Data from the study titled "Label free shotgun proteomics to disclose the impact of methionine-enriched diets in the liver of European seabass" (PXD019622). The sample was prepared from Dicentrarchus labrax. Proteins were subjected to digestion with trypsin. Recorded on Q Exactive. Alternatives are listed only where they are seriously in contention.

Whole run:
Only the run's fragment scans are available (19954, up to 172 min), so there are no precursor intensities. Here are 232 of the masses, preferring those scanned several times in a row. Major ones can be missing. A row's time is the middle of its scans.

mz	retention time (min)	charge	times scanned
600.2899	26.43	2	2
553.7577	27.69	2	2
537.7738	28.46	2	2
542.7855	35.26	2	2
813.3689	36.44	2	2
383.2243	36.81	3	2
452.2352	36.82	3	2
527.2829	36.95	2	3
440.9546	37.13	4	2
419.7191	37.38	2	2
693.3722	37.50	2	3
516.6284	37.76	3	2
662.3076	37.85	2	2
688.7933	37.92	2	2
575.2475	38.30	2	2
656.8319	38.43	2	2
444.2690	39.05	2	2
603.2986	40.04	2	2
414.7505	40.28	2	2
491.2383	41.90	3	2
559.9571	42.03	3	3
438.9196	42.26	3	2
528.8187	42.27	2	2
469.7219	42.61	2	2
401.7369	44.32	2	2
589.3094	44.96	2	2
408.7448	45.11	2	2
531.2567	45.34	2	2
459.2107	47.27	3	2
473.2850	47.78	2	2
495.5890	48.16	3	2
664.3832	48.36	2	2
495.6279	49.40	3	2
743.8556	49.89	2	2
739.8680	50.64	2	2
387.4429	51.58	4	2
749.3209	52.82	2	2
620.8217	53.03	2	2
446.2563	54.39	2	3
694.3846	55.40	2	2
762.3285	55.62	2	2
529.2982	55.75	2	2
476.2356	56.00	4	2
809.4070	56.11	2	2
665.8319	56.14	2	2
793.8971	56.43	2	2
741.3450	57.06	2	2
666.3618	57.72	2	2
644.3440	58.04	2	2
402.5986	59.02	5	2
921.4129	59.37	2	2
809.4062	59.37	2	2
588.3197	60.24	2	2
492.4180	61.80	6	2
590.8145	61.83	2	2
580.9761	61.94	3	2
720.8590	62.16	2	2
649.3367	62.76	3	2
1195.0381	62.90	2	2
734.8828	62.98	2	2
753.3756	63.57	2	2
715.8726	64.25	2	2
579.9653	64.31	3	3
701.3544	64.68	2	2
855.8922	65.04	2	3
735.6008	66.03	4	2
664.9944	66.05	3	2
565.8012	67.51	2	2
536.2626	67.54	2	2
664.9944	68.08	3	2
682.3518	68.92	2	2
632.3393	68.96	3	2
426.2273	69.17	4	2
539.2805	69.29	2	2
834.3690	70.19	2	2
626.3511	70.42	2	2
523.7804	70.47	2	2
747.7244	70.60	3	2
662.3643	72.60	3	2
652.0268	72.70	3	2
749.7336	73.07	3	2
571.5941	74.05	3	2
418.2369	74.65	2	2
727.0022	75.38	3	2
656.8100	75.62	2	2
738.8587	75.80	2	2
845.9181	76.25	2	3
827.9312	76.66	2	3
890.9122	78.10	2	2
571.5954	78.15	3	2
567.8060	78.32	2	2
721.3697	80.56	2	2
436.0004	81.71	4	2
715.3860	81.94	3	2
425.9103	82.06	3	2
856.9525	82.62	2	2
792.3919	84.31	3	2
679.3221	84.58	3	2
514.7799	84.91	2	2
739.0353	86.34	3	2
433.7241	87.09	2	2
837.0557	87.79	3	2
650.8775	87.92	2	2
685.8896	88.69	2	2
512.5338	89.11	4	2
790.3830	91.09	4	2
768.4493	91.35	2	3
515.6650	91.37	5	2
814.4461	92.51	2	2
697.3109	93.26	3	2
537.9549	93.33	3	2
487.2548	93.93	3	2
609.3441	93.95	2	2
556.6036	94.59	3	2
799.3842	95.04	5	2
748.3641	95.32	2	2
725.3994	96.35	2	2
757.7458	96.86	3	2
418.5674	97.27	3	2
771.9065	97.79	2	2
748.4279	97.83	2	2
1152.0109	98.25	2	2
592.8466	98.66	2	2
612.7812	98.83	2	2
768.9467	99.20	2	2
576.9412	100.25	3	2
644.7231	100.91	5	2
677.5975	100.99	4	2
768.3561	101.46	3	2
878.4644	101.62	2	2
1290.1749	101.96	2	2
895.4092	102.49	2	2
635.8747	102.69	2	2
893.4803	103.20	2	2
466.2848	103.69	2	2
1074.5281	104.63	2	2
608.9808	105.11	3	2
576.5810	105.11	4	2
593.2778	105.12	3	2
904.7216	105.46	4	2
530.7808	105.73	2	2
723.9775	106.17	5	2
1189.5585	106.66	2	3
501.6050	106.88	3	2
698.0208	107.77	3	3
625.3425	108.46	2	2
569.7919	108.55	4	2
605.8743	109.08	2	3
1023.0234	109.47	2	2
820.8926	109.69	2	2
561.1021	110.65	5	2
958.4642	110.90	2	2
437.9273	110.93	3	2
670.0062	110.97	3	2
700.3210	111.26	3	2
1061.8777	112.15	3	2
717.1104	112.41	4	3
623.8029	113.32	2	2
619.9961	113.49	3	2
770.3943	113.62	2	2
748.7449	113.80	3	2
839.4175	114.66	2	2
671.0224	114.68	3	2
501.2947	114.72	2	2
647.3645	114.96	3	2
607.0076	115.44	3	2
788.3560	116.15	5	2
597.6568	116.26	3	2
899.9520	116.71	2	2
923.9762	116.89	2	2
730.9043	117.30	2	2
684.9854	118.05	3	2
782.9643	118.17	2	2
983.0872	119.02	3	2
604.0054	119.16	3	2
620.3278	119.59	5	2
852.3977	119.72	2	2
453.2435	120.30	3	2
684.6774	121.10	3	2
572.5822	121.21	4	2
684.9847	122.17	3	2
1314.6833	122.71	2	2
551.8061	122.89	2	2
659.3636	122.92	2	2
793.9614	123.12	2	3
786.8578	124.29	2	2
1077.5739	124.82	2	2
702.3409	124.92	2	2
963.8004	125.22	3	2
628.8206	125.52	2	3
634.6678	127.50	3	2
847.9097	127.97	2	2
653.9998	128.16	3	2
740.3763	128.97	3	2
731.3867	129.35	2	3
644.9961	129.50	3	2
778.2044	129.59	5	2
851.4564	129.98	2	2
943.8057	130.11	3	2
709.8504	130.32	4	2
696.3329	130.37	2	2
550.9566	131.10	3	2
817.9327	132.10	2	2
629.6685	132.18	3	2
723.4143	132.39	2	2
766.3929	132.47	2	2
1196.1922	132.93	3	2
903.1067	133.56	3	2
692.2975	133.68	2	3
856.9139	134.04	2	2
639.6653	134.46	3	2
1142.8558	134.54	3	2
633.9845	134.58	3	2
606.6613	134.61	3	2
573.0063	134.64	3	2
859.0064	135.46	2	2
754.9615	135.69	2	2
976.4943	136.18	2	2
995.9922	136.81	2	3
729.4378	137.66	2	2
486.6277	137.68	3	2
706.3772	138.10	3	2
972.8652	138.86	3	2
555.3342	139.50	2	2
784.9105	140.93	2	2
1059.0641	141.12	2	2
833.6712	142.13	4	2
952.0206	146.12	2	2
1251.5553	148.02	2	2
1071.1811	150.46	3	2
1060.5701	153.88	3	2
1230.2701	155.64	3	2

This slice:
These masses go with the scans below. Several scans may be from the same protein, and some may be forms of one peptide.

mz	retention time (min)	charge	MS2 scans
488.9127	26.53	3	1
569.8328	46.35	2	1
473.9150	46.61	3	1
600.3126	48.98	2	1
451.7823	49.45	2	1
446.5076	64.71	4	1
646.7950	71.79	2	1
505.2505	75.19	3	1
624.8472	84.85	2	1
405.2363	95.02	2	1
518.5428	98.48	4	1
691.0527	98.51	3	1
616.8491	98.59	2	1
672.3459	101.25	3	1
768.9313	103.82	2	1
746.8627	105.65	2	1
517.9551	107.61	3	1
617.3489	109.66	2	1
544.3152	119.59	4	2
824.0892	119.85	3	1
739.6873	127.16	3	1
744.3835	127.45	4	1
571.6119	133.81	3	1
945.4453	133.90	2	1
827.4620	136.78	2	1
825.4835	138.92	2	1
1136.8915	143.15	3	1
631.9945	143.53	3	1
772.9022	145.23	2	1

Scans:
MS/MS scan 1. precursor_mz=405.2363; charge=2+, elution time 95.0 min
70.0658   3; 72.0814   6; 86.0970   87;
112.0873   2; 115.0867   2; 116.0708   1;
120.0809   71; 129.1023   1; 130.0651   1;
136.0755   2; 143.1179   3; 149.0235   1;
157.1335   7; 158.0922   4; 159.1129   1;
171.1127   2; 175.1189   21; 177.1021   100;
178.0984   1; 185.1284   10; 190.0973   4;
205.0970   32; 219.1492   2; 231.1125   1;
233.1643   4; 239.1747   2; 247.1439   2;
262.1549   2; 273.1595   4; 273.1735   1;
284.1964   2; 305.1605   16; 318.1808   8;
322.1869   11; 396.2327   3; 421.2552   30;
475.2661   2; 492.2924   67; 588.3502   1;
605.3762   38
Annotation: 175.1189: y1, 322.1869: y2, 421.2552: y3, 492.2924: y4, 605.3762: y5, 205.0970: b2, 318.1808: b3, 158.0922: y1-NH3, 305.1605: y2-NH3, 475.2661: y4-NH3, 588.3502: y5-NH3, 177.1021: a2, 396.2327: parent-H2O++, 143.1179: internal AV-CO, 157.1335: internal LA-CO, 171.1127: internal AV, 185.1284: internal LA, 219.1492: internal VF-CO, 247.1439: internal VF, 284.1964: internal LAV, 72.0814: imm(V), 86.0970: imm(L/I), 112.0873: imm(R-NH3), 120.0809: imm(F)
Hits:
1. GFLAVFR, 99%

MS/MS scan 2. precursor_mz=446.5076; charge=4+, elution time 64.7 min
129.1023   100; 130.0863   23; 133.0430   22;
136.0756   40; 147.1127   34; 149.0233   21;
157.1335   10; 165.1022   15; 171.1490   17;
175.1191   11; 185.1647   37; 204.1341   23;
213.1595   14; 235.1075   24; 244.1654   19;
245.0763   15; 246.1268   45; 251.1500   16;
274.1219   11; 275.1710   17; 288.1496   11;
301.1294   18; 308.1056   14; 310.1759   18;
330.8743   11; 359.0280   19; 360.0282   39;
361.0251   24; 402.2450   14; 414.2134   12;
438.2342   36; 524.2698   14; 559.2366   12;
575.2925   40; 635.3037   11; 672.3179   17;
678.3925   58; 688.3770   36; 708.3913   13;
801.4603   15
Annotation: no assignments
Hits: none found
Several fragments fit a peptide of similar m/z: LKDEADFC[Carbamidomethyl]IIHYAGK, 4+, precursor 445.72. Ions: 147.1127: y1, 204.1341: y2, 275.1710: y3, 438.2342: y4, 575.2925: y5, 672.3179: b6, 688.3770: y6, 801.4603: y7

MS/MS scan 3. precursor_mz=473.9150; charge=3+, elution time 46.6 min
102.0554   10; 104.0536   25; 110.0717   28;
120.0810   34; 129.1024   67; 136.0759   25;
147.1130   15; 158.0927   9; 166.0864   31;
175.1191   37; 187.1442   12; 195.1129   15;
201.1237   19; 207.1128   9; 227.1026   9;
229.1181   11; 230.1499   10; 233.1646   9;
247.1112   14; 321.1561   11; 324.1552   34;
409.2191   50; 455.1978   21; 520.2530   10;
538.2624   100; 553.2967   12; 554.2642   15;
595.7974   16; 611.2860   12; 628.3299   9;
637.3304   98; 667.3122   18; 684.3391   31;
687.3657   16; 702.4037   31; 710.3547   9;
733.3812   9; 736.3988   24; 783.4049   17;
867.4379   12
Annotation: 175.1191: y1, 409.2191: y3, 538.2624: y4, 637.3304: y5, 736.3988: y6, 867.4379: y7, 595.7974: y10++, 230.1499: b2, 553.2967: b5, 684.3391: b6, 783.4049: b7, 158.0927: y1-NH3, 321.1561: y2-NH3, 520.2530: y4-H2O, 667.3122: b6-NH3, 195.1129: internal PP, 201.1237: internal VE-CO, 227.1026: internal PE, 229.1181: internal VE, 324.1552: internal PPE, 455.1978: internal PPEM, 554.2642: internal PPEMV, 102.0554: imm(E), 104.0536: imm(M), 136.0759: imm(Y)
Hits:
1. TKPPEMVVEAYR, 98%

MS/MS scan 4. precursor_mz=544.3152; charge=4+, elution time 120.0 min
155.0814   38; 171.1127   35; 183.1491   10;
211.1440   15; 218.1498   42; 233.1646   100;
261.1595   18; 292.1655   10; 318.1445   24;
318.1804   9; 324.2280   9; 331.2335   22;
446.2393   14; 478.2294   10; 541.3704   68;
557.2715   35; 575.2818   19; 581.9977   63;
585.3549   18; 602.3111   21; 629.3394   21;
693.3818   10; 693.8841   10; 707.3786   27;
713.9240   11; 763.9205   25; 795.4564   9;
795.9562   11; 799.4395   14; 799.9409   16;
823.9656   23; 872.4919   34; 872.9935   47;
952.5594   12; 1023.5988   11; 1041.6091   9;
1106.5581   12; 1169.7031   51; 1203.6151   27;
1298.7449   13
Annotation: 218.1498: y2, 331.2335: y3, 541.3704: y5, 1169.7031: y10, 585.3549: y10++, 1298.7449: y11, 713.9240: y12++, 795.4564: y13++, 823.9656: y14++, 872.4919: y15++, 581.9977: y15+++, 171.1127: b2, 318.1804: b3, 155.0814: internal PG, 183.1491: internal LP-CO, 211.1440: internal LP, 233.1646: internal LF-CO, 261.1595: internal LF, 292.1655: internal YK, 318.1445: internal PGY, 324.2280: internal PLL, 446.2393: internal PGYK, 478.2294: internal GYKE, 575.2818: internal PGYKE, 629.3394: internal PLFRD, 795.9562: y13++ 13C, 872.9935: y15++ 13C
Hits:
1. GLFLPGYKEPLFRDPLLAK, 99%

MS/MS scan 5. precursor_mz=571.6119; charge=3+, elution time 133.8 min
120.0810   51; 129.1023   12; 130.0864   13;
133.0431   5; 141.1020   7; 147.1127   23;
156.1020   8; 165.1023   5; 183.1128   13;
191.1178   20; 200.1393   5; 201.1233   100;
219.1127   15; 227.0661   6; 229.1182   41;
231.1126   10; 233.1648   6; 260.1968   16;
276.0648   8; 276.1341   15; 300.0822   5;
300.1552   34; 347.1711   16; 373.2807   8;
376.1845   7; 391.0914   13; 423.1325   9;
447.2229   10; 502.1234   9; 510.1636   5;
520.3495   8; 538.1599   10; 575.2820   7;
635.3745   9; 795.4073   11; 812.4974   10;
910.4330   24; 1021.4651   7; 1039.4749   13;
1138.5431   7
Annotation: 147.1127: y1, 260.1968: y2, 373.2807: y3, 520.3495: y4, 635.3745: y5, 795.4073: y6, 910.4330: y7, 1039.4749: y8, 1138.5431: y9, 229.1182: b2, 300.1552: b3, 447.2229: b4, 575.2820: b5, 129.1023: y1-H2O, 130.0864: y1-NH3, 1021.4651: y8-H2O, 201.1233: a2, 191.1178: internal AF-CO, 219.1127: internal AF, 276.0648: internal DC[Carbamidomethyl], 276.1341: internal FQ, 347.1711: internal AFQ, 376.1845: internal DFI, 391.0914: internal DC[Carbamidomethyl]D, 423.1325: internal C[Carbamidomethyl]DF, 538.1599: internal DC[Carbamidomethyl]DF, 120.0810: imm(F), 133.0431: imm(C(cam))
Hits:
1. DIAFQVEDC[Carbamidomethyl]DFIIK, 99%

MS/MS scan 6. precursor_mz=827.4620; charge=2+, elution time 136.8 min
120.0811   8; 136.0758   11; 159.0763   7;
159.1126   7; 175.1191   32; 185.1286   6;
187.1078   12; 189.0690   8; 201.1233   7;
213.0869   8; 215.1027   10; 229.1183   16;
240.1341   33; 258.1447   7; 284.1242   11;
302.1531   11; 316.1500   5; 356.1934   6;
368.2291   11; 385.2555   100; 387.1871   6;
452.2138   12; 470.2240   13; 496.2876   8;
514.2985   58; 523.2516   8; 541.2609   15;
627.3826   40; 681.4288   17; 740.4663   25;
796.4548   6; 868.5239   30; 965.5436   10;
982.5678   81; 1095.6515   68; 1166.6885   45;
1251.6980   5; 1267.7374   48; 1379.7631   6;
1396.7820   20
Annotation: 175.1191: y1, 385.2555: y3, 514.2985: y4, 627.3826: y5, 740.4663: y6, 868.5239: y7, 982.5678: y8, 1095.6515: y9, 1166.6885: y10, 1267.7374: y11, 1396.7820: y12, 159.0763: b2, 258.1447: b3, 387.1871: b4, 368.2291: y3-NH3, 496.2876: y4-H2O, 965.5436: y8-NH3, 1379.7631: y12-NH3, 240.1341: b3-H2O, 470.2240: b5-H2O, 541.2609: b6-H2O, 159.1126: internal SV-CO, 185.1286: internal AL, 187.1078: internal SV, 201.1233: internal VE-CO, 229.1183: internal VE, 316.1500: internal SVE, 356.1934: internal LNQ
Hits:
1. ASVETALNQLLEPIR, 99%

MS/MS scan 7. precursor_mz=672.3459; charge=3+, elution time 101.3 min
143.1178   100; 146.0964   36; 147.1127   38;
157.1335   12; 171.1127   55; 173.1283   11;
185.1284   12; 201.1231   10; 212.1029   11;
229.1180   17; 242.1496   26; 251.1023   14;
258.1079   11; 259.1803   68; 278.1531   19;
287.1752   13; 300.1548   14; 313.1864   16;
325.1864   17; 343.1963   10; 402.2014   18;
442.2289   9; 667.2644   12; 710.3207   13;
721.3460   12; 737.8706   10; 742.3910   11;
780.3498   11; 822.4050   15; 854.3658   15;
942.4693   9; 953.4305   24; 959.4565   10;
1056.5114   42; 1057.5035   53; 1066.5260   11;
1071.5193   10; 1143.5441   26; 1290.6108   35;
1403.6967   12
Annotation: 147.1127: y1, 721.3460: y6, 822.4050: y7, 959.4565: y8, 1056.5114: y9, 1143.5441: y10, 1290.6108: y11, 1403.6967: y12, 737.8706: y13++, 171.1127: b2, 300.1548: b3, 143.1178: a2, 157.1335: internal IA-CO, 185.1284: internal IA, 201.1231: internal VE-CO, 229.1180: internal VE, 242.1496: internal AGI, 258.1079: internal EAG, 313.1864: internal AGIA
Hits:
1. AVEAGIAIFSPHTSWDSVK, 99%

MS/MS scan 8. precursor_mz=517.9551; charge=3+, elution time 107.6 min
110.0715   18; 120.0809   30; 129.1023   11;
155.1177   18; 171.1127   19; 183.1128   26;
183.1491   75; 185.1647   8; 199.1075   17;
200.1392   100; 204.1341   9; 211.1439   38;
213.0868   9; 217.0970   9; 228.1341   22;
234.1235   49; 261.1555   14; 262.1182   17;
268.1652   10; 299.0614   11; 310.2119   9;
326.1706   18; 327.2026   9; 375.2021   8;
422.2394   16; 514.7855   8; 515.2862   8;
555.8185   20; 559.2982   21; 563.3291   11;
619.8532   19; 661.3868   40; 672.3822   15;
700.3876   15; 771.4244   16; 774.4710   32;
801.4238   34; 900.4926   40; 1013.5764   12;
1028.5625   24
Annotation: 204.1341: y2, 422.2394: y4, 559.2982: y5, 672.3822: y6, 801.4238: y7, 900.4926: y8, 1013.5764: y9, 555.8185: y10++, 228.1341: b2, 327.2026: b3, 129.1023: y1-H2O, 200.1392: a2, 310.2119: internal PLV, 326.1706: internal DPL, 110.0715: imm(H), 120.0809: imm(F)
Hits:
1. NLVDPLVEIHFAGK, 99%
Likely also present: TPIPLGSLAHQIFR, 3+, precursor 517.30. Ions: 199.1075: b2, 563.3291: y4, 700.3876: y5, 771.4244: y6, 1028.5625: y9

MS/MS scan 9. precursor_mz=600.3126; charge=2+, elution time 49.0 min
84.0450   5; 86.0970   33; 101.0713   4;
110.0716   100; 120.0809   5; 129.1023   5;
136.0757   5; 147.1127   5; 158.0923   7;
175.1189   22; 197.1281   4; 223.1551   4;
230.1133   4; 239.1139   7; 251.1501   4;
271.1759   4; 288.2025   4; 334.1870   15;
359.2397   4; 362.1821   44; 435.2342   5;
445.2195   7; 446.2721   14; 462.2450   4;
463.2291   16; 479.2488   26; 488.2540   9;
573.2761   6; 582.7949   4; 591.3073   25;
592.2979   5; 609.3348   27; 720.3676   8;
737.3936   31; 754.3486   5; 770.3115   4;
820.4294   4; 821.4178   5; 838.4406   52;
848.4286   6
Annotation: 175.1189: y1, 288.2025: y2, 359.2397: y3, 446.2721: y4, 609.3348: y5, 737.3936: y6, 838.4406: y7, 488.2540: y8++, 362.1821: b3, 463.2291: b4, 754.3486: b6, 158.0923: y1-NH3, 271.1759: y2-NH3, 720.3676: y6-NH3, 820.4294: y7-H2O, 821.4178: y7-NH3, 479.2488: y8-H2O++, 445.2195: b4-H2O, 573.2761: b5-H2O, 84.0450: a1, 197.1281: a2, 334.1870: a3, 435.2342: a4, 591.3073: parent-H2O++, 223.1551: internal IH-CO, 230.1133: internal TQ, 239.1139: internal HT, 251.1501: internal IH, 86.0970: imm(L/I), 101.0713: imm(Q), 110.0716: imm(H), 136.0757: imm(Y)
Hits:
1. [Gln->pyro-Glu]-QIHTQYSALR, 99%

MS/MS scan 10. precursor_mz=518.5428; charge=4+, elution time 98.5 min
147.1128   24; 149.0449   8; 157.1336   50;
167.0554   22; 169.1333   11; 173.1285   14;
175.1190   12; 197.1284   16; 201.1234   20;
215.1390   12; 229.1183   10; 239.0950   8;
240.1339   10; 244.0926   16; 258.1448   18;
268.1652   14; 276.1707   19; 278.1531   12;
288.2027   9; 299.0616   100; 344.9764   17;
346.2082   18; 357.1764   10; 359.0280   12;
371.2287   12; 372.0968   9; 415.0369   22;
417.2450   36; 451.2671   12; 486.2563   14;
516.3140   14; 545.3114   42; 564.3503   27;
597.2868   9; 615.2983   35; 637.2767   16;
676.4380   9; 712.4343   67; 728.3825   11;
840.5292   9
Annotation: 147.1128: y1, 346.2082: y3, 417.2450: y4, 516.3140: y5, 712.4343: y7, 840.5292: y8, 258.1448: b2, 371.2287: b3, 486.2563: b4, 615.2983: b5, 728.3825: b6, 240.1339: b2-H2O, 597.2868: b5-H2O, 357.1764: internal ELN
Hits:
1. KELDELNELFKPVVAAQK, 99%

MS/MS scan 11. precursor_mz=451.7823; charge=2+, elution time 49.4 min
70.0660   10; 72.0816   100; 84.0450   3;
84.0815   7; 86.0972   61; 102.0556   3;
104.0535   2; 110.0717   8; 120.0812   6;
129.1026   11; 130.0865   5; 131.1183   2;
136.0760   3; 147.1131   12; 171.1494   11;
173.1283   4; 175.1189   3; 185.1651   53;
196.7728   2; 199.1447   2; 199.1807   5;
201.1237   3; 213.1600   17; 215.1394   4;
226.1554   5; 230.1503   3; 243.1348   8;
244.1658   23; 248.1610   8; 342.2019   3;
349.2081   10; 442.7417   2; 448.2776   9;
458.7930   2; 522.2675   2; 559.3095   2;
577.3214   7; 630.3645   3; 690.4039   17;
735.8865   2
Annotation: 147.1131: y1, 248.1610: y2, 349.2081: y3, 448.2776: y4, 577.3214: y5, 690.4039: y6, 213.1600: b2, 129.1026: y1-H2O, 130.0865: y1-NH3, 230.1503: y2-H2O, 559.3095: y5-H2O, 185.1651: a2, 173.1283: internal VT-CO, 201.1237: internal VT, 215.1394: internal LE-CO, 243.1348: internal LE, 342.2019: internal LEV, 72.0816: imm(V), 84.0450: imm(E-H2O), 84.0815: imm(K-NH3), 86.0972: imm(L/I), 102.0556: imm(E)
Hits:
1. VLLEVTTK, 99%

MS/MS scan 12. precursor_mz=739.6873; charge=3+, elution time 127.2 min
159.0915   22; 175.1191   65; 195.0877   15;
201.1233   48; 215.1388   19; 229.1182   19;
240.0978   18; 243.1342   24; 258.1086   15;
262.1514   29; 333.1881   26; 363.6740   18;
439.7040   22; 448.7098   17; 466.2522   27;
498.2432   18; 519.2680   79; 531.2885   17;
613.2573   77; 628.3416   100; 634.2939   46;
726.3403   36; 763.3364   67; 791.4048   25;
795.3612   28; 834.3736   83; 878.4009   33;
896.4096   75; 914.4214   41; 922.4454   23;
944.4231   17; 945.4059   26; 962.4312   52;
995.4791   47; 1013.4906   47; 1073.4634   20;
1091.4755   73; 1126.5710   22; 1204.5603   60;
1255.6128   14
Annotation: 175.1191: y1, 262.1514: y2, 333.1881: y3, 519.2680: y4, 634.2939: y5, 763.3364: y6, 834.3736: y7, 962.4312: y8, 1091.4755: y9, 1204.5603: y10, 195.0877: b2, 613.2573: b6, 726.3403: b7, 363.6740: b7++, 914.4214: b9, 1013.4906: b10, 1126.5710: b11, 1255.6128: b12, 944.4231: y8-H2O, 945.4059: y8-NH3, 1073.4634: y9-H2O, 795.3612: b8-H2O, 896.4096: b9-H2O, 448.7098: b9-H2O++, 995.4791: b10-H2O, 498.2432: b10-H2O++, 201.1233: internal LS, 215.1388: internal EL-CO, 240.0978: internal EQ-H2O, 243.1342: internal EL, 258.1086: internal EQ, 159.0915: imm(W)
Hits:
1. HGTSTELSTVLEQAEDWASR, 99%

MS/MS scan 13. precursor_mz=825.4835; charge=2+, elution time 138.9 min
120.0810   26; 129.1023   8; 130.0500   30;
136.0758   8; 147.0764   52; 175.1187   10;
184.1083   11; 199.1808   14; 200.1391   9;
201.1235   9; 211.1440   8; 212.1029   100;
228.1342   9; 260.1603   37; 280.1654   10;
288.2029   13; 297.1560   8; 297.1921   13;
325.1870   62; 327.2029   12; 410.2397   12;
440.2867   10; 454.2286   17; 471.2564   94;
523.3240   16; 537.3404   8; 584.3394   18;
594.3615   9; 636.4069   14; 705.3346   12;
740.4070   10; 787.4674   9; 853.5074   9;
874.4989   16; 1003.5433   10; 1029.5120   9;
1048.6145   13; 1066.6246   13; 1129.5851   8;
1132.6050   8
Annotation: no assignments
Hits: no reliable match

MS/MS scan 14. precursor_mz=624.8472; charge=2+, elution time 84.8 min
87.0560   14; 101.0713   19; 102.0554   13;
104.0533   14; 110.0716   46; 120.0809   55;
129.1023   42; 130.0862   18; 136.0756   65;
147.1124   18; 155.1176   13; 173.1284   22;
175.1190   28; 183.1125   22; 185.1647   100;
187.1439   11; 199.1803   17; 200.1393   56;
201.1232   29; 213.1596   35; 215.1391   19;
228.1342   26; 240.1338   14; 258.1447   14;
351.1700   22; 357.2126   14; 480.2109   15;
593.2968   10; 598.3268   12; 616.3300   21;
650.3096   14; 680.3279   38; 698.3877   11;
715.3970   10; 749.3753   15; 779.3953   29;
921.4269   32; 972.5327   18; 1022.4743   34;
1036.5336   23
Annotation: 147.1124: y1, 351.1700: y3, 480.2109: y4, 593.2968: y5, 680.3279: y6, 779.3953: y7, 1036.5336: y10, 213.1596: b2, 357.2126: b4, 129.1023: y1-H2O, 130.0862: y1-NH3, 715.3970: y7-CH4SO, 972.5327: y10-CH4SO, 185.1647: a2, 616.3300: parent-NH3++, 240.1338: internal LGS-H2O, 258.1447: internal LGS, 102.0554: imm(E), 104.0533: imm(M)
Hits:
1. VLGSLVSLEM[Oxidation]GK, 99%

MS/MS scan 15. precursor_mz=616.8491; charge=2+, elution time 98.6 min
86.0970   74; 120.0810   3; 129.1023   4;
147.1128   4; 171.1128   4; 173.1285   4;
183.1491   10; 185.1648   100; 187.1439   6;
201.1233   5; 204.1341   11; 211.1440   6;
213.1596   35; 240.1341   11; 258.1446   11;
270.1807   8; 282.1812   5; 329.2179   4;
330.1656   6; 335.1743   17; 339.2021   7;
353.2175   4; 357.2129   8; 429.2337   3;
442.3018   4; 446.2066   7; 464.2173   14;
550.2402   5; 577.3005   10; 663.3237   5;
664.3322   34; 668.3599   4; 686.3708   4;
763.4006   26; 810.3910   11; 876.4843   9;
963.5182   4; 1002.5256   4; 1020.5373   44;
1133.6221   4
Against scan 14, the neutral mass is about 16.00 Da lighter. Shared peaks include that scan's b2, b4 and y1. Moved by the same mass: that scan's y3 to 335.1743, y4 to 464.2173, y5 to 577.3005, y6 to 664.3322, y7 to 763.4006.
Annotation: 147.1128: y1, 204.1341: y2, 335.1743: y3, 464.2173: y4, 577.3005: y5, 664.3322: y6, 763.4006: y7, 876.4843: y8, 963.5182: y9, 1020.5373: y10, 1133.6221: y11, 213.1596: b2, 270.1807: b3, 357.2129: b4, 129.1023: y1-H2O, 446.2066: y4-H2O, 1002.5256: y10-H2O, 339.2021: b4-H2O, 185.1648: a2, 329.2179: a4, 171.1128: internal LG, 173.1285: internal SL-CO, 201.1233: internal SL, 240.1341: internal LGS-H2O, 258.1446: internal LGS, 330.1656: internal SLE, 429.2337: internal VSLE, 86.0970: imm(L/I)
Hits:
1. VLGSLVSLEMGK, 99%

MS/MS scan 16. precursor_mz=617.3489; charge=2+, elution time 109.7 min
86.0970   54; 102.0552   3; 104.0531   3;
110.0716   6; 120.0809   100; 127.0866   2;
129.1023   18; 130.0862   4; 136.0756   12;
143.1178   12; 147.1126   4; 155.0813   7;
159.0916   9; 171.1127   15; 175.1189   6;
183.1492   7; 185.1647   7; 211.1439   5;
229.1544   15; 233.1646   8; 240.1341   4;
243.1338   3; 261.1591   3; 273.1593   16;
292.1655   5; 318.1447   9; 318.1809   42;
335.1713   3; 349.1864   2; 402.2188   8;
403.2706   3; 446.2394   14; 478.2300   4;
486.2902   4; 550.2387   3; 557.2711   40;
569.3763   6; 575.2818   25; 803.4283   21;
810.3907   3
Against scan 4, the neutral mass is about 940.55 Da lighter. Recurring here: scan 4's b2 and b3. Shifted by that mass, divided by the ion's charge: that scan's y10 to 229.1544 (y2 here), y15++ to 402.2188 (y7++ here).
Annotation: 229.1544: y2, 486.2902: y4, 803.4283: y7, 402.2188: y7++, 171.1127: b2, 318.1809: b3, 211.1439: y2-H2O, 143.1178: a2, 127.0866: internal PG-CO, 155.0813: internal PG, 233.1646: internal LF-CO, 261.1591: internal LF, 292.1655: internal YK, 318.1447: internal PGY, 349.1864: internal GYK, 446.2394: internal PGYK, 478.2300: internal GYKE, 575.2818: internal PGYKE, 86.0970: imm(L/I), 102.0552: imm(E), 120.0809: imm(F), 136.0756: imm(Y)
Hits:
1. GLFLPGYKEPL, 98%

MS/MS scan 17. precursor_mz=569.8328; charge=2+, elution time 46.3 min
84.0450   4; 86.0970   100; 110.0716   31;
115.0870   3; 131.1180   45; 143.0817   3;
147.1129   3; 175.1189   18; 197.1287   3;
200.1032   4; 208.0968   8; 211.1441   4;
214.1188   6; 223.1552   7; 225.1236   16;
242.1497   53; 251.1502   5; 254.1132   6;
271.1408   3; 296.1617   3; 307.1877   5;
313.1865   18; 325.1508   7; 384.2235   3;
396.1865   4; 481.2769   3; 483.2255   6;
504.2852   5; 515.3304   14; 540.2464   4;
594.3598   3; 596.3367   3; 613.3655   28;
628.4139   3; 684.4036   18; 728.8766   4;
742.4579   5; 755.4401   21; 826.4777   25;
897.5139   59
Annotation: 175.1189: y1, 613.3655: y5, 307.1877: y5++, 684.4036: y6, 755.4401: y7, 826.4777: y8, 897.5139: y9, 242.1497: b2, 313.1865: b3, 384.2235: b4, 596.3367: y5-NH3, 504.2852: y10-H2O++, 225.1236: b2-NH3, 296.1617: b3-NH3, 115.0870: internal AA-CO, 143.0817: internal AA, 200.1032: internal QA, 211.1441: internal PL, 214.1188: internal AAA, 271.1408: internal QAA, 84.0450: imm(E-H2O), 86.0970: imm(L/I)
Hits:
1. LQAAAAPLVER, 99%

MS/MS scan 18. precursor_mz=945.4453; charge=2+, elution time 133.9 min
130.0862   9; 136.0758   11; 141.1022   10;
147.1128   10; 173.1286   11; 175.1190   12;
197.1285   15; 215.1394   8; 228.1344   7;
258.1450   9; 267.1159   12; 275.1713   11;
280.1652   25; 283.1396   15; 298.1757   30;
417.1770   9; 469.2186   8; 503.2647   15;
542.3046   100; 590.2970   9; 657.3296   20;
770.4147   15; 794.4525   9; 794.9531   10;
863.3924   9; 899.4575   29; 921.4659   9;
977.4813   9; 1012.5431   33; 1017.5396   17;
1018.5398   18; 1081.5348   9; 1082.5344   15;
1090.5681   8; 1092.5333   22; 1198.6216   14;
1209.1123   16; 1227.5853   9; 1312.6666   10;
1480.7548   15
Annotation: 175.1190: y1, 542.3046: y5, 657.3296: y6, 770.4147: y7, 899.4575: y8, 1012.5431: y9, 1198.6216: y10, 1312.6666: y11, 1480.7548: y13, 267.1159: a2, 197.1285: internal PV, 283.1396: internal PAN, 469.2186: internal PANW, 136.0758: imm(Y)
Hits:
1. MYDPANWLEIDPVNGR, 99%

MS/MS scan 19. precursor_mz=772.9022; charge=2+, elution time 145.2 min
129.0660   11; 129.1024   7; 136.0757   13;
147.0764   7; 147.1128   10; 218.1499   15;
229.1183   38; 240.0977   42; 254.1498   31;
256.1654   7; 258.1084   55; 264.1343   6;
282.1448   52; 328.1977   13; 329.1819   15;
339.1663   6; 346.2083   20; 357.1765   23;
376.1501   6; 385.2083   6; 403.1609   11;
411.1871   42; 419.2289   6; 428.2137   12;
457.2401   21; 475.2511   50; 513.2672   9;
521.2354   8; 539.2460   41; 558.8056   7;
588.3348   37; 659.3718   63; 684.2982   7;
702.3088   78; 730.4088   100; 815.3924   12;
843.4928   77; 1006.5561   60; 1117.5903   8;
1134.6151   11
Annotation: 147.1128: y1, 218.1499: y2, 346.2083: y3, 475.2511: y4, 588.3348: y5, 659.3718: y6, 730.4088: y7, 843.4928: y8, 1006.5561: y9, 1134.6151: y10, 282.1448: b3, 411.1871: b4, 539.2460: b5, 702.3088: b6, 815.3924: b7, 129.1024: y1-H2O, 328.1977: y3-H2O, 329.1819: y3-NH3, 457.2401: y4-H2O, 1117.5903: y10-NH3, 558.8056: y10-H2O++, 264.1343: b3-H2O, 521.2354: b5-H2O, 684.2982: b6-H2O, 254.1498: a3, 229.1183: internal VE, 240.0977: internal EQ-H2O, 256.1654: internal LAA, 258.1084: internal EQ, 339.1663: internal VEQ-H2O, 357.1765: internal VEQ, 385.2083: internal AAIE, 419.2289: internal YLAA, 428.2137: internal AVEQ, 136.0757: imm(Y)
Hits:
1. [Gln->pyro-Glu]-QAVEQYLAAIEQAK, 99%

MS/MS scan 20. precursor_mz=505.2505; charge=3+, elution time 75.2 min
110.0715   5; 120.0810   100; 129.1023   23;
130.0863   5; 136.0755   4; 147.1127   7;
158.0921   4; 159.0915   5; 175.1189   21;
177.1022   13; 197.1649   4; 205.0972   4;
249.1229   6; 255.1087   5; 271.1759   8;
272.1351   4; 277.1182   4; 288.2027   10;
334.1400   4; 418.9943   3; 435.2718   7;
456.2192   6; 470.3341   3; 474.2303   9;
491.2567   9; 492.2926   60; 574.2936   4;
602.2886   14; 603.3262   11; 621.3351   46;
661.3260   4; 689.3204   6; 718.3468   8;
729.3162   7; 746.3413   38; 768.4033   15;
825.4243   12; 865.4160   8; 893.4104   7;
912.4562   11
Annotation: 147.1127: y1, 129.1023: y1-H2O, 130.0863: y1-NH3, 159.0915: y3-H2O++, 120.0810: imm(F)
Hits:
1. KIGM[Oxidation]PFLEC[Carbamidomethyl]STSK, 55%
2. ESRTGSTGPPGSAGPR, 10%

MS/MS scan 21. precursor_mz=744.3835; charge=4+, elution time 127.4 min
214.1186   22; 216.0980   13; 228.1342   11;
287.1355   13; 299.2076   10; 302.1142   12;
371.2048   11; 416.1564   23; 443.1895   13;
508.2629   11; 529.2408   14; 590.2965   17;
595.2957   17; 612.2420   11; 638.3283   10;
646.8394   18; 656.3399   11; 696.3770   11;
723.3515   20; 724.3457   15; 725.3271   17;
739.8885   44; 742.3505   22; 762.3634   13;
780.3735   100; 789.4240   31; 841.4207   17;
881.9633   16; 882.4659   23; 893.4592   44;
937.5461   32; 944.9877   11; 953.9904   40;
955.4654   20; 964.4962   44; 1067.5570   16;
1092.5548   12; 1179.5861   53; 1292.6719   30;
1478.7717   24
Annotation: 371.2048: y3, 508.2629: y4, 595.2957: y5, 723.3515: y7, 780.3735: y8, 893.4592: y9, 964.4962: y10, 1092.5548: y11, 1179.5861: y12, 590.2965: y12++, 1292.6719: y13, 646.8394: y13++, 696.3770: y14++, 1478.7717: y15, 739.8885: y15++, 789.4240: y16++, 881.9633: y18++, 953.9904: y20++, 1067.5570: y23++, 214.1186: b3, 443.1895: b5, 742.3505: b7, 841.4207: b8, 955.4654: b10, 762.3634: y8-H2O, 638.3283: y13-NH3++, 944.9877: y20-H2O++, 612.2420: b6-NH3, 724.3457: b7-H2O, 725.3271: b7-NH3, 216.0980: internal SQ, 228.1342: internal QV, 287.1355: internal SQA, 302.1142: internal DW, 416.1564: internal NDW, 529.2408: internal NDWL, 882.4659: y18++ 13C
Hits:
1. GGVNDWLVGGLGSGQVSVLSQALGGASHSHK, 99%

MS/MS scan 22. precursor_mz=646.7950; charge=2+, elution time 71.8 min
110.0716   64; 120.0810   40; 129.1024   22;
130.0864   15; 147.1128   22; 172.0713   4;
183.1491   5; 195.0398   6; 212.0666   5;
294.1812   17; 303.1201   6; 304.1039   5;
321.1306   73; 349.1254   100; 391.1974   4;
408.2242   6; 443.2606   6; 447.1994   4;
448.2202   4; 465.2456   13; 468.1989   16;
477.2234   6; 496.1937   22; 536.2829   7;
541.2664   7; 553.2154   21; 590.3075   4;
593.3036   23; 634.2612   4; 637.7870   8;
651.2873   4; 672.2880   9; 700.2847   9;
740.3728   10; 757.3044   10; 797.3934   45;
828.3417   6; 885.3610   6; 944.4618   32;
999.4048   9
Annotation: 147.1128: y1, 294.1812: y2, 408.2242: y3, 465.2456: y4, 536.2829: y5, 593.3036: y6, 740.3728: y7, 797.3934: y8, 944.4618: y9, 541.2664: y10++, 212.0666: b2, 349.1254: b3, 496.1937: b4, 553.2154: b5, 700.2847: b6, 757.3044: b7, 828.3417: b8, 885.3610: b9, 999.4048: b10, 129.1024: y1-H2O, 130.0864: y1-NH3, 391.1974: y3-NH3, 448.2202: y4-NH3, 195.0398: b2-NH3, 321.1306: a3, 468.1989: a4, 672.2880: a6, 637.7870: parent-H2O++, 172.0713: internal GN, 110.0716: imm(H), 120.0810: imm(F)
Hits:
1. N[Ammonia-loss]NHFGFGAGNFK, 35%
2. NN[Ammonia-loss]HFGFGAGNFK, 35%

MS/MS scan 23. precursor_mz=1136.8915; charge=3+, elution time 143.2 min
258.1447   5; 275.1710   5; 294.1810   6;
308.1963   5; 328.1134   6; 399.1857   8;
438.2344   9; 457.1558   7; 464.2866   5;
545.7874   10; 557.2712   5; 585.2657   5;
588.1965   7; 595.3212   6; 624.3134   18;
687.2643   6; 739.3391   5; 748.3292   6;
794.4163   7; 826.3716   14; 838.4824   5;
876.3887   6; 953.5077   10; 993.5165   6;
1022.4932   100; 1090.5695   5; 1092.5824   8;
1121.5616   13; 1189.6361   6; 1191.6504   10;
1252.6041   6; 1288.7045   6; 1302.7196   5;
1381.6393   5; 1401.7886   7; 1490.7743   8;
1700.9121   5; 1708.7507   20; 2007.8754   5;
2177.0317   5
Annotation: 275.1710: y2, 438.2344: y3, 624.3134: y4, 739.3391: y5, 826.3716: y6, 1022.4932: y8, 1121.5616: y9, 1252.6041: y10, 1381.6393: y11, 1708.7507: y14, 2007.8754: y17, 308.1963: b3, 464.2866: b5, 838.4824: b8, 1302.7196: b12, 1401.7886: b13, 1700.9121: b16, 258.1447: y2-NH3, 294.1810: internal PPV, 328.1134: internal PDD, 399.1857: internal PVSD, 457.1558: internal PDDE, 585.2657: internal PVSDW, 588.1965: internal PDDEM, 687.2643: internal PDDEMV, 748.3292: internal PVSDWY
Hits:
1. LPPVGLNFIDHVVGNQPDDEMVPVSDWYQK, 99%

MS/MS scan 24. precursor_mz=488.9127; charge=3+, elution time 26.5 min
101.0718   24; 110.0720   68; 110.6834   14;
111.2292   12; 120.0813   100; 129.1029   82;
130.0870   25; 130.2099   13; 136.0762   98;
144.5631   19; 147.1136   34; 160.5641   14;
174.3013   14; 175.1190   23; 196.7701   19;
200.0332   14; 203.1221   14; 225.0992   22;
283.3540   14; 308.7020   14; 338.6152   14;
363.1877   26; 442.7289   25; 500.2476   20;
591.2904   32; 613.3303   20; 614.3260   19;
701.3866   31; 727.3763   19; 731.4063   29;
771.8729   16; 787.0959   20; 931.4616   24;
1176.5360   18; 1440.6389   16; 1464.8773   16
Annotation: 147.1136: y1, 363.1877: y3, 500.2476: y4, 613.3303: y5, 727.3763: y6, 931.4616: y8, 591.2904: b7, 129.1029: y1-H2O, 130.0870: y1-NH3, 225.0992: internal HS, 110.0720: imm(H), 120.0813: imm(F), 136.0762: imm(Y)
Hits:
1. KGAGGYGFNLHSEK, 99%

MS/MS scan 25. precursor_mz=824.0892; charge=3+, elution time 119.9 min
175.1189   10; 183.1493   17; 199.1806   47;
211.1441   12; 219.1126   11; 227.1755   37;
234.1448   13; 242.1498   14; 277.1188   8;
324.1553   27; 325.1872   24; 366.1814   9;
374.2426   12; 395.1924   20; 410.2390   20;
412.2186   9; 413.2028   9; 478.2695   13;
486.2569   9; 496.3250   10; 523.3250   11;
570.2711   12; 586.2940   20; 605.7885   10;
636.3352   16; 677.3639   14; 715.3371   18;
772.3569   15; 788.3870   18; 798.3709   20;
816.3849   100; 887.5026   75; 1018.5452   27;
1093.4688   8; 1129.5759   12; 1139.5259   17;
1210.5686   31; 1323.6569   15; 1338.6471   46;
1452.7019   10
Annotation: 496.3250: y4, 1338.6471: y12, 1452.7019: y13, 227.1755: b2, 374.2426: b3, 199.1806: a2, 325.1872: internal PLN, 366.1814: internal FAF, 412.2186: internal SPLN
Hits:
1. IIFAFESPLNPGNEEMGQHLVK, 60%

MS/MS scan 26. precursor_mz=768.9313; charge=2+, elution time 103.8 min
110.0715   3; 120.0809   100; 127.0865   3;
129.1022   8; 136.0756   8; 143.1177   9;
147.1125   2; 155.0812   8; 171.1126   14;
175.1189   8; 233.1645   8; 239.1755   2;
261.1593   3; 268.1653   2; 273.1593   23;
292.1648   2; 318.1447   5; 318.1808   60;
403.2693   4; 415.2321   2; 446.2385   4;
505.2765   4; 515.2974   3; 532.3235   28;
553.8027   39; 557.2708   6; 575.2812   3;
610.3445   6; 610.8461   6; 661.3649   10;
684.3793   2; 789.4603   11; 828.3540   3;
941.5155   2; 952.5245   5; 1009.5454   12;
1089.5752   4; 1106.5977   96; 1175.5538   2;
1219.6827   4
Compared with scan 16, this peptide measures about 303.16 Da heavier. Recurring here: scan 16's b2 and b3. Moved by the same mass, divided by the ion's charge: scan 16's y2 to 532.3235 (y4 here), y4 to 789.4603 (y6 here), y7 to 1106.5977 (y9 here), y7++ to 553.8027 (y9++ here).
Annotation: 175.1189: y1, 532.3235: y4, 661.3649: y5, 789.4603: y6, 952.5245: y7, 1009.5454: y8, 505.2765: y8++, 1106.5977: y9, 553.8027: y9++, 1219.6827: y10, 610.3445: y10++, 171.1126: b2, 318.1808: b3, 515.2974: y4-NH3, 1089.5752: y9-NH3, 143.1177: a2, 127.0865: internal PG-CO, 155.0812: internal PG, 233.1645: internal LF-CO, 261.1593: internal LF, 268.1653: internal LPG, 292.1648: internal YK, 318.1447: internal PGY, 415.2321: internal FLPG, 446.2385: internal PGYK, 575.2812: internal PGYKE, 120.0809: imm(F), 136.0756: imm(Y), 610.8461: y10++ 13C
Hits:
1. GLFLPGYKEPLFR, 99%

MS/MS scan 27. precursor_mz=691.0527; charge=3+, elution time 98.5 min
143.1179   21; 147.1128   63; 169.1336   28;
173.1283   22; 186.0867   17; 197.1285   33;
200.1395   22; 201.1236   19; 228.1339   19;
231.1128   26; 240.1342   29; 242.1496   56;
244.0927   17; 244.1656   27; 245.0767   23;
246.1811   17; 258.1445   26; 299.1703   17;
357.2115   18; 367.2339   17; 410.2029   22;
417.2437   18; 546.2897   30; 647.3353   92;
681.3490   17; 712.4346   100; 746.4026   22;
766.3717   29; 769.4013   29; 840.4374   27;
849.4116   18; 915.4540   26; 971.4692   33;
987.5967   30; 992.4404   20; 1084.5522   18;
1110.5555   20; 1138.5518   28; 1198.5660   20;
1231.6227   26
Same neutral mass as scan 10, in a different charge state and at about the same time. Shared peaks include that scan's b2, y1, y4 and y7.
Annotation: 147.1128: y1, 417.2437: y4, 712.4346: y7, 987.5967: y9, 258.1445: b2, 971.4692: b8, 1084.5522: b9, 1231.6227: b10, 240.1342: b2-H2O, 242.1496: internal VAA, 367.2339: internal PVVA
Hits:
1. KELDELNELFKPVVAAQK, 90%

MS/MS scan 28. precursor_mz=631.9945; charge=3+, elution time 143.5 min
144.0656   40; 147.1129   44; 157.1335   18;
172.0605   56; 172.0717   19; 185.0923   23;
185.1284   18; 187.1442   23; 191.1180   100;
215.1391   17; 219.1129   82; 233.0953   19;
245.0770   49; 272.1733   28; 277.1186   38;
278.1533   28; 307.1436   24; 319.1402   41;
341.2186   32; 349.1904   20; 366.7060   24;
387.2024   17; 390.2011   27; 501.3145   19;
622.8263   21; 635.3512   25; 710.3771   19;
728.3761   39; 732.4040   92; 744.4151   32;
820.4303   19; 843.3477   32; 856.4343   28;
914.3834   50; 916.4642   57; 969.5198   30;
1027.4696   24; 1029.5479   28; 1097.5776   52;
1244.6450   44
Annotation: 147.1129: y1, 278.1533: y2, 349.1904: y3, 728.3761: y6, 856.4343: y7, 969.5198: y8, 1097.5776: y10, 1244.6450: y11, 622.8263: y11++, 219.1129: b2, 191.1180: a2, 319.1402: internal NGF
Hits:
1. FALNGFFGALQHELAMK, 99%

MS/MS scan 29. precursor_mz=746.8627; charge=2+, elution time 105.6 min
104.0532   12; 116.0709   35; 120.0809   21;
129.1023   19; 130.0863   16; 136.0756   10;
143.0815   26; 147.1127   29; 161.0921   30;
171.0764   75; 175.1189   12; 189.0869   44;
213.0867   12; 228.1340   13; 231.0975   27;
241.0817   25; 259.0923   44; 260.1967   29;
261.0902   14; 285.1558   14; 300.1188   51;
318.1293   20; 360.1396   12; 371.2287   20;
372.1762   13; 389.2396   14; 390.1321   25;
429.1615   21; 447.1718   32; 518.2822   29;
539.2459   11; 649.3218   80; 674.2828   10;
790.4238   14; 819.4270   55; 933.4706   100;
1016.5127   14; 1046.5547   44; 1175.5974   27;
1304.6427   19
Annotation: 147.1127: y1, 260.1967: y2, 389.2396: y3, 518.2822: y4, 649.3218: y5, 819.4270: y7, 933.4706: y8, 1046.5547: y9, 1175.5974: y10, 1304.6427: y11, 189.0869: b2, 318.1293: b3, 447.1718: b4, 129.1023: y1-H2O, 130.0863: y1-NH3, 371.2287: y3-H2O, 171.0764: b2-H2O, 300.1188: b3-H2O, 429.1615: b4-H2O, 161.0921: a2, 213.0867: internal TE-H2O, 228.1340: internal LN, 231.0975: internal TE, 241.0817: internal EE-H2O, 259.0923: internal EE, 261.0902: internal ME, 285.1558: internal NAV, 360.1396: internal TEE, 372.1762: internal EEL, 390.1321: internal MEE, 104.0532: imm(M)
Hits:
1. STEELNAVMEELK, 99%

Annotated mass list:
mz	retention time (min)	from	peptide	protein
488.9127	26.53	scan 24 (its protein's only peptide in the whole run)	KGAGGYGFNLHSEK	nherf1a (rests on one peptide)
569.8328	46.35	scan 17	LQAAAAPLVER	apoa2
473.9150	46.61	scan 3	TKPPEMVVEAYR	PROSC
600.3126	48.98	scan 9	[Gln->pyro-Glu]-QIHTQYSALR	hpda
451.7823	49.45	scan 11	VLLEVTTK	dysf
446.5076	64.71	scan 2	unknown	-
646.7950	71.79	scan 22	N[Ammonia-loss]NHFGFGAGNFK (only a guess)	hpda, if the peptide is right
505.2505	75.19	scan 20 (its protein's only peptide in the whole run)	KIGM[Oxidation]PFLEC[Carbamidomethyl]STSK (uncertain)	s1pr5a, if the peptide is right (rests on one peptide)
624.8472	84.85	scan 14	VLGSLVSLEM[Oxidation]GK	aldh7a1
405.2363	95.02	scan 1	GFLAVFR	nif3l1
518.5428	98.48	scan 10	KELDELNELFKPVVAAQK	zc3h15
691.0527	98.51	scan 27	KELDELNELFKPVVAAQK	zc3h15
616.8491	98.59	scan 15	VLGSLVSLEMGK	aldh7a1
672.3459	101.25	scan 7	AVEAGIAIFSPHTSWDSVK	nif3l1
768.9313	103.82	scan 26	GLFLPGYKEPLFR	hpda
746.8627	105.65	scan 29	STEELNAVMEELK	nif3l1
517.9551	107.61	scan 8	NLVDPLVEIHFAGK	dysf
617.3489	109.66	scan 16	GLFLPGYKEPL	hpda
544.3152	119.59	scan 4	GLFLPGYKEPLFRDPLLAK	hpda
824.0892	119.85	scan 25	IIFAFESPLNPGNEEMGQHLVK (uncertain)	hpda, if the peptide is right
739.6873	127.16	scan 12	HGTSTELSTVLEQAEDWASR	dysf
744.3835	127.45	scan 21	GGVNDWLVGGLGSGQVSVLSQALGGASHSHK	nif3l1
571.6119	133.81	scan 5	DIAFQVEDC[Carbamidomethyl]DFIIK	hpda
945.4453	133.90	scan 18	MYDPANWLEIDPVNGR	Cadherin 2, type 1, N-cadherin (neuronal) (A0A8C4F3W2)
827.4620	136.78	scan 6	ASVETALNQLLEPIR	yars1
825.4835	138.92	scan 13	unknown	-
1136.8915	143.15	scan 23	LPPVGLNFIDHVVGNQPDDEMVPVSDWYQK	hpda
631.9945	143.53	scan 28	FALNGFFGALQHELAMK	hsd11b1la
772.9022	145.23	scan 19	[Gln->pyro-Glu]-QAVEQYLAAIEQAK	aldh7a1

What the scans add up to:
- Scans 1, 7, 21 and 29: 4 peptides of NIF3-like protein 1 (nif3l1, A0A8C4DXX1). These scans cover residues 175-224, 231-243 and 401-407 of its 433 residues.
- Scans 4, 5, 9, 16, 23 and 26: 6 peptides of 4-hydroxyphenylpyruvate dioxygenase (hpda, A0A8C4GVK9). These scans cover residues 95-108, 155-203 and 217-226 of its 398 residues. Scans 22 and 25 may belong here too.
- Scans 8, 11 and 12: 3 peptides of Dysferlin, limb girdle muscular dystrophy 2B (autosomal recessive) (dysf, A0A8C4H4J8). These scans cover residues 434-447, 573-580 and 777-796 of its 2138 residues.
- Scans 14, 15 and 19: 2 peptides of Alpha-aminoadipic semialdehyde dehydrogenase (aldh7a1, A0A8P4GDB5). These scans cover residues 130-141 and 379-392 of its 542 residues.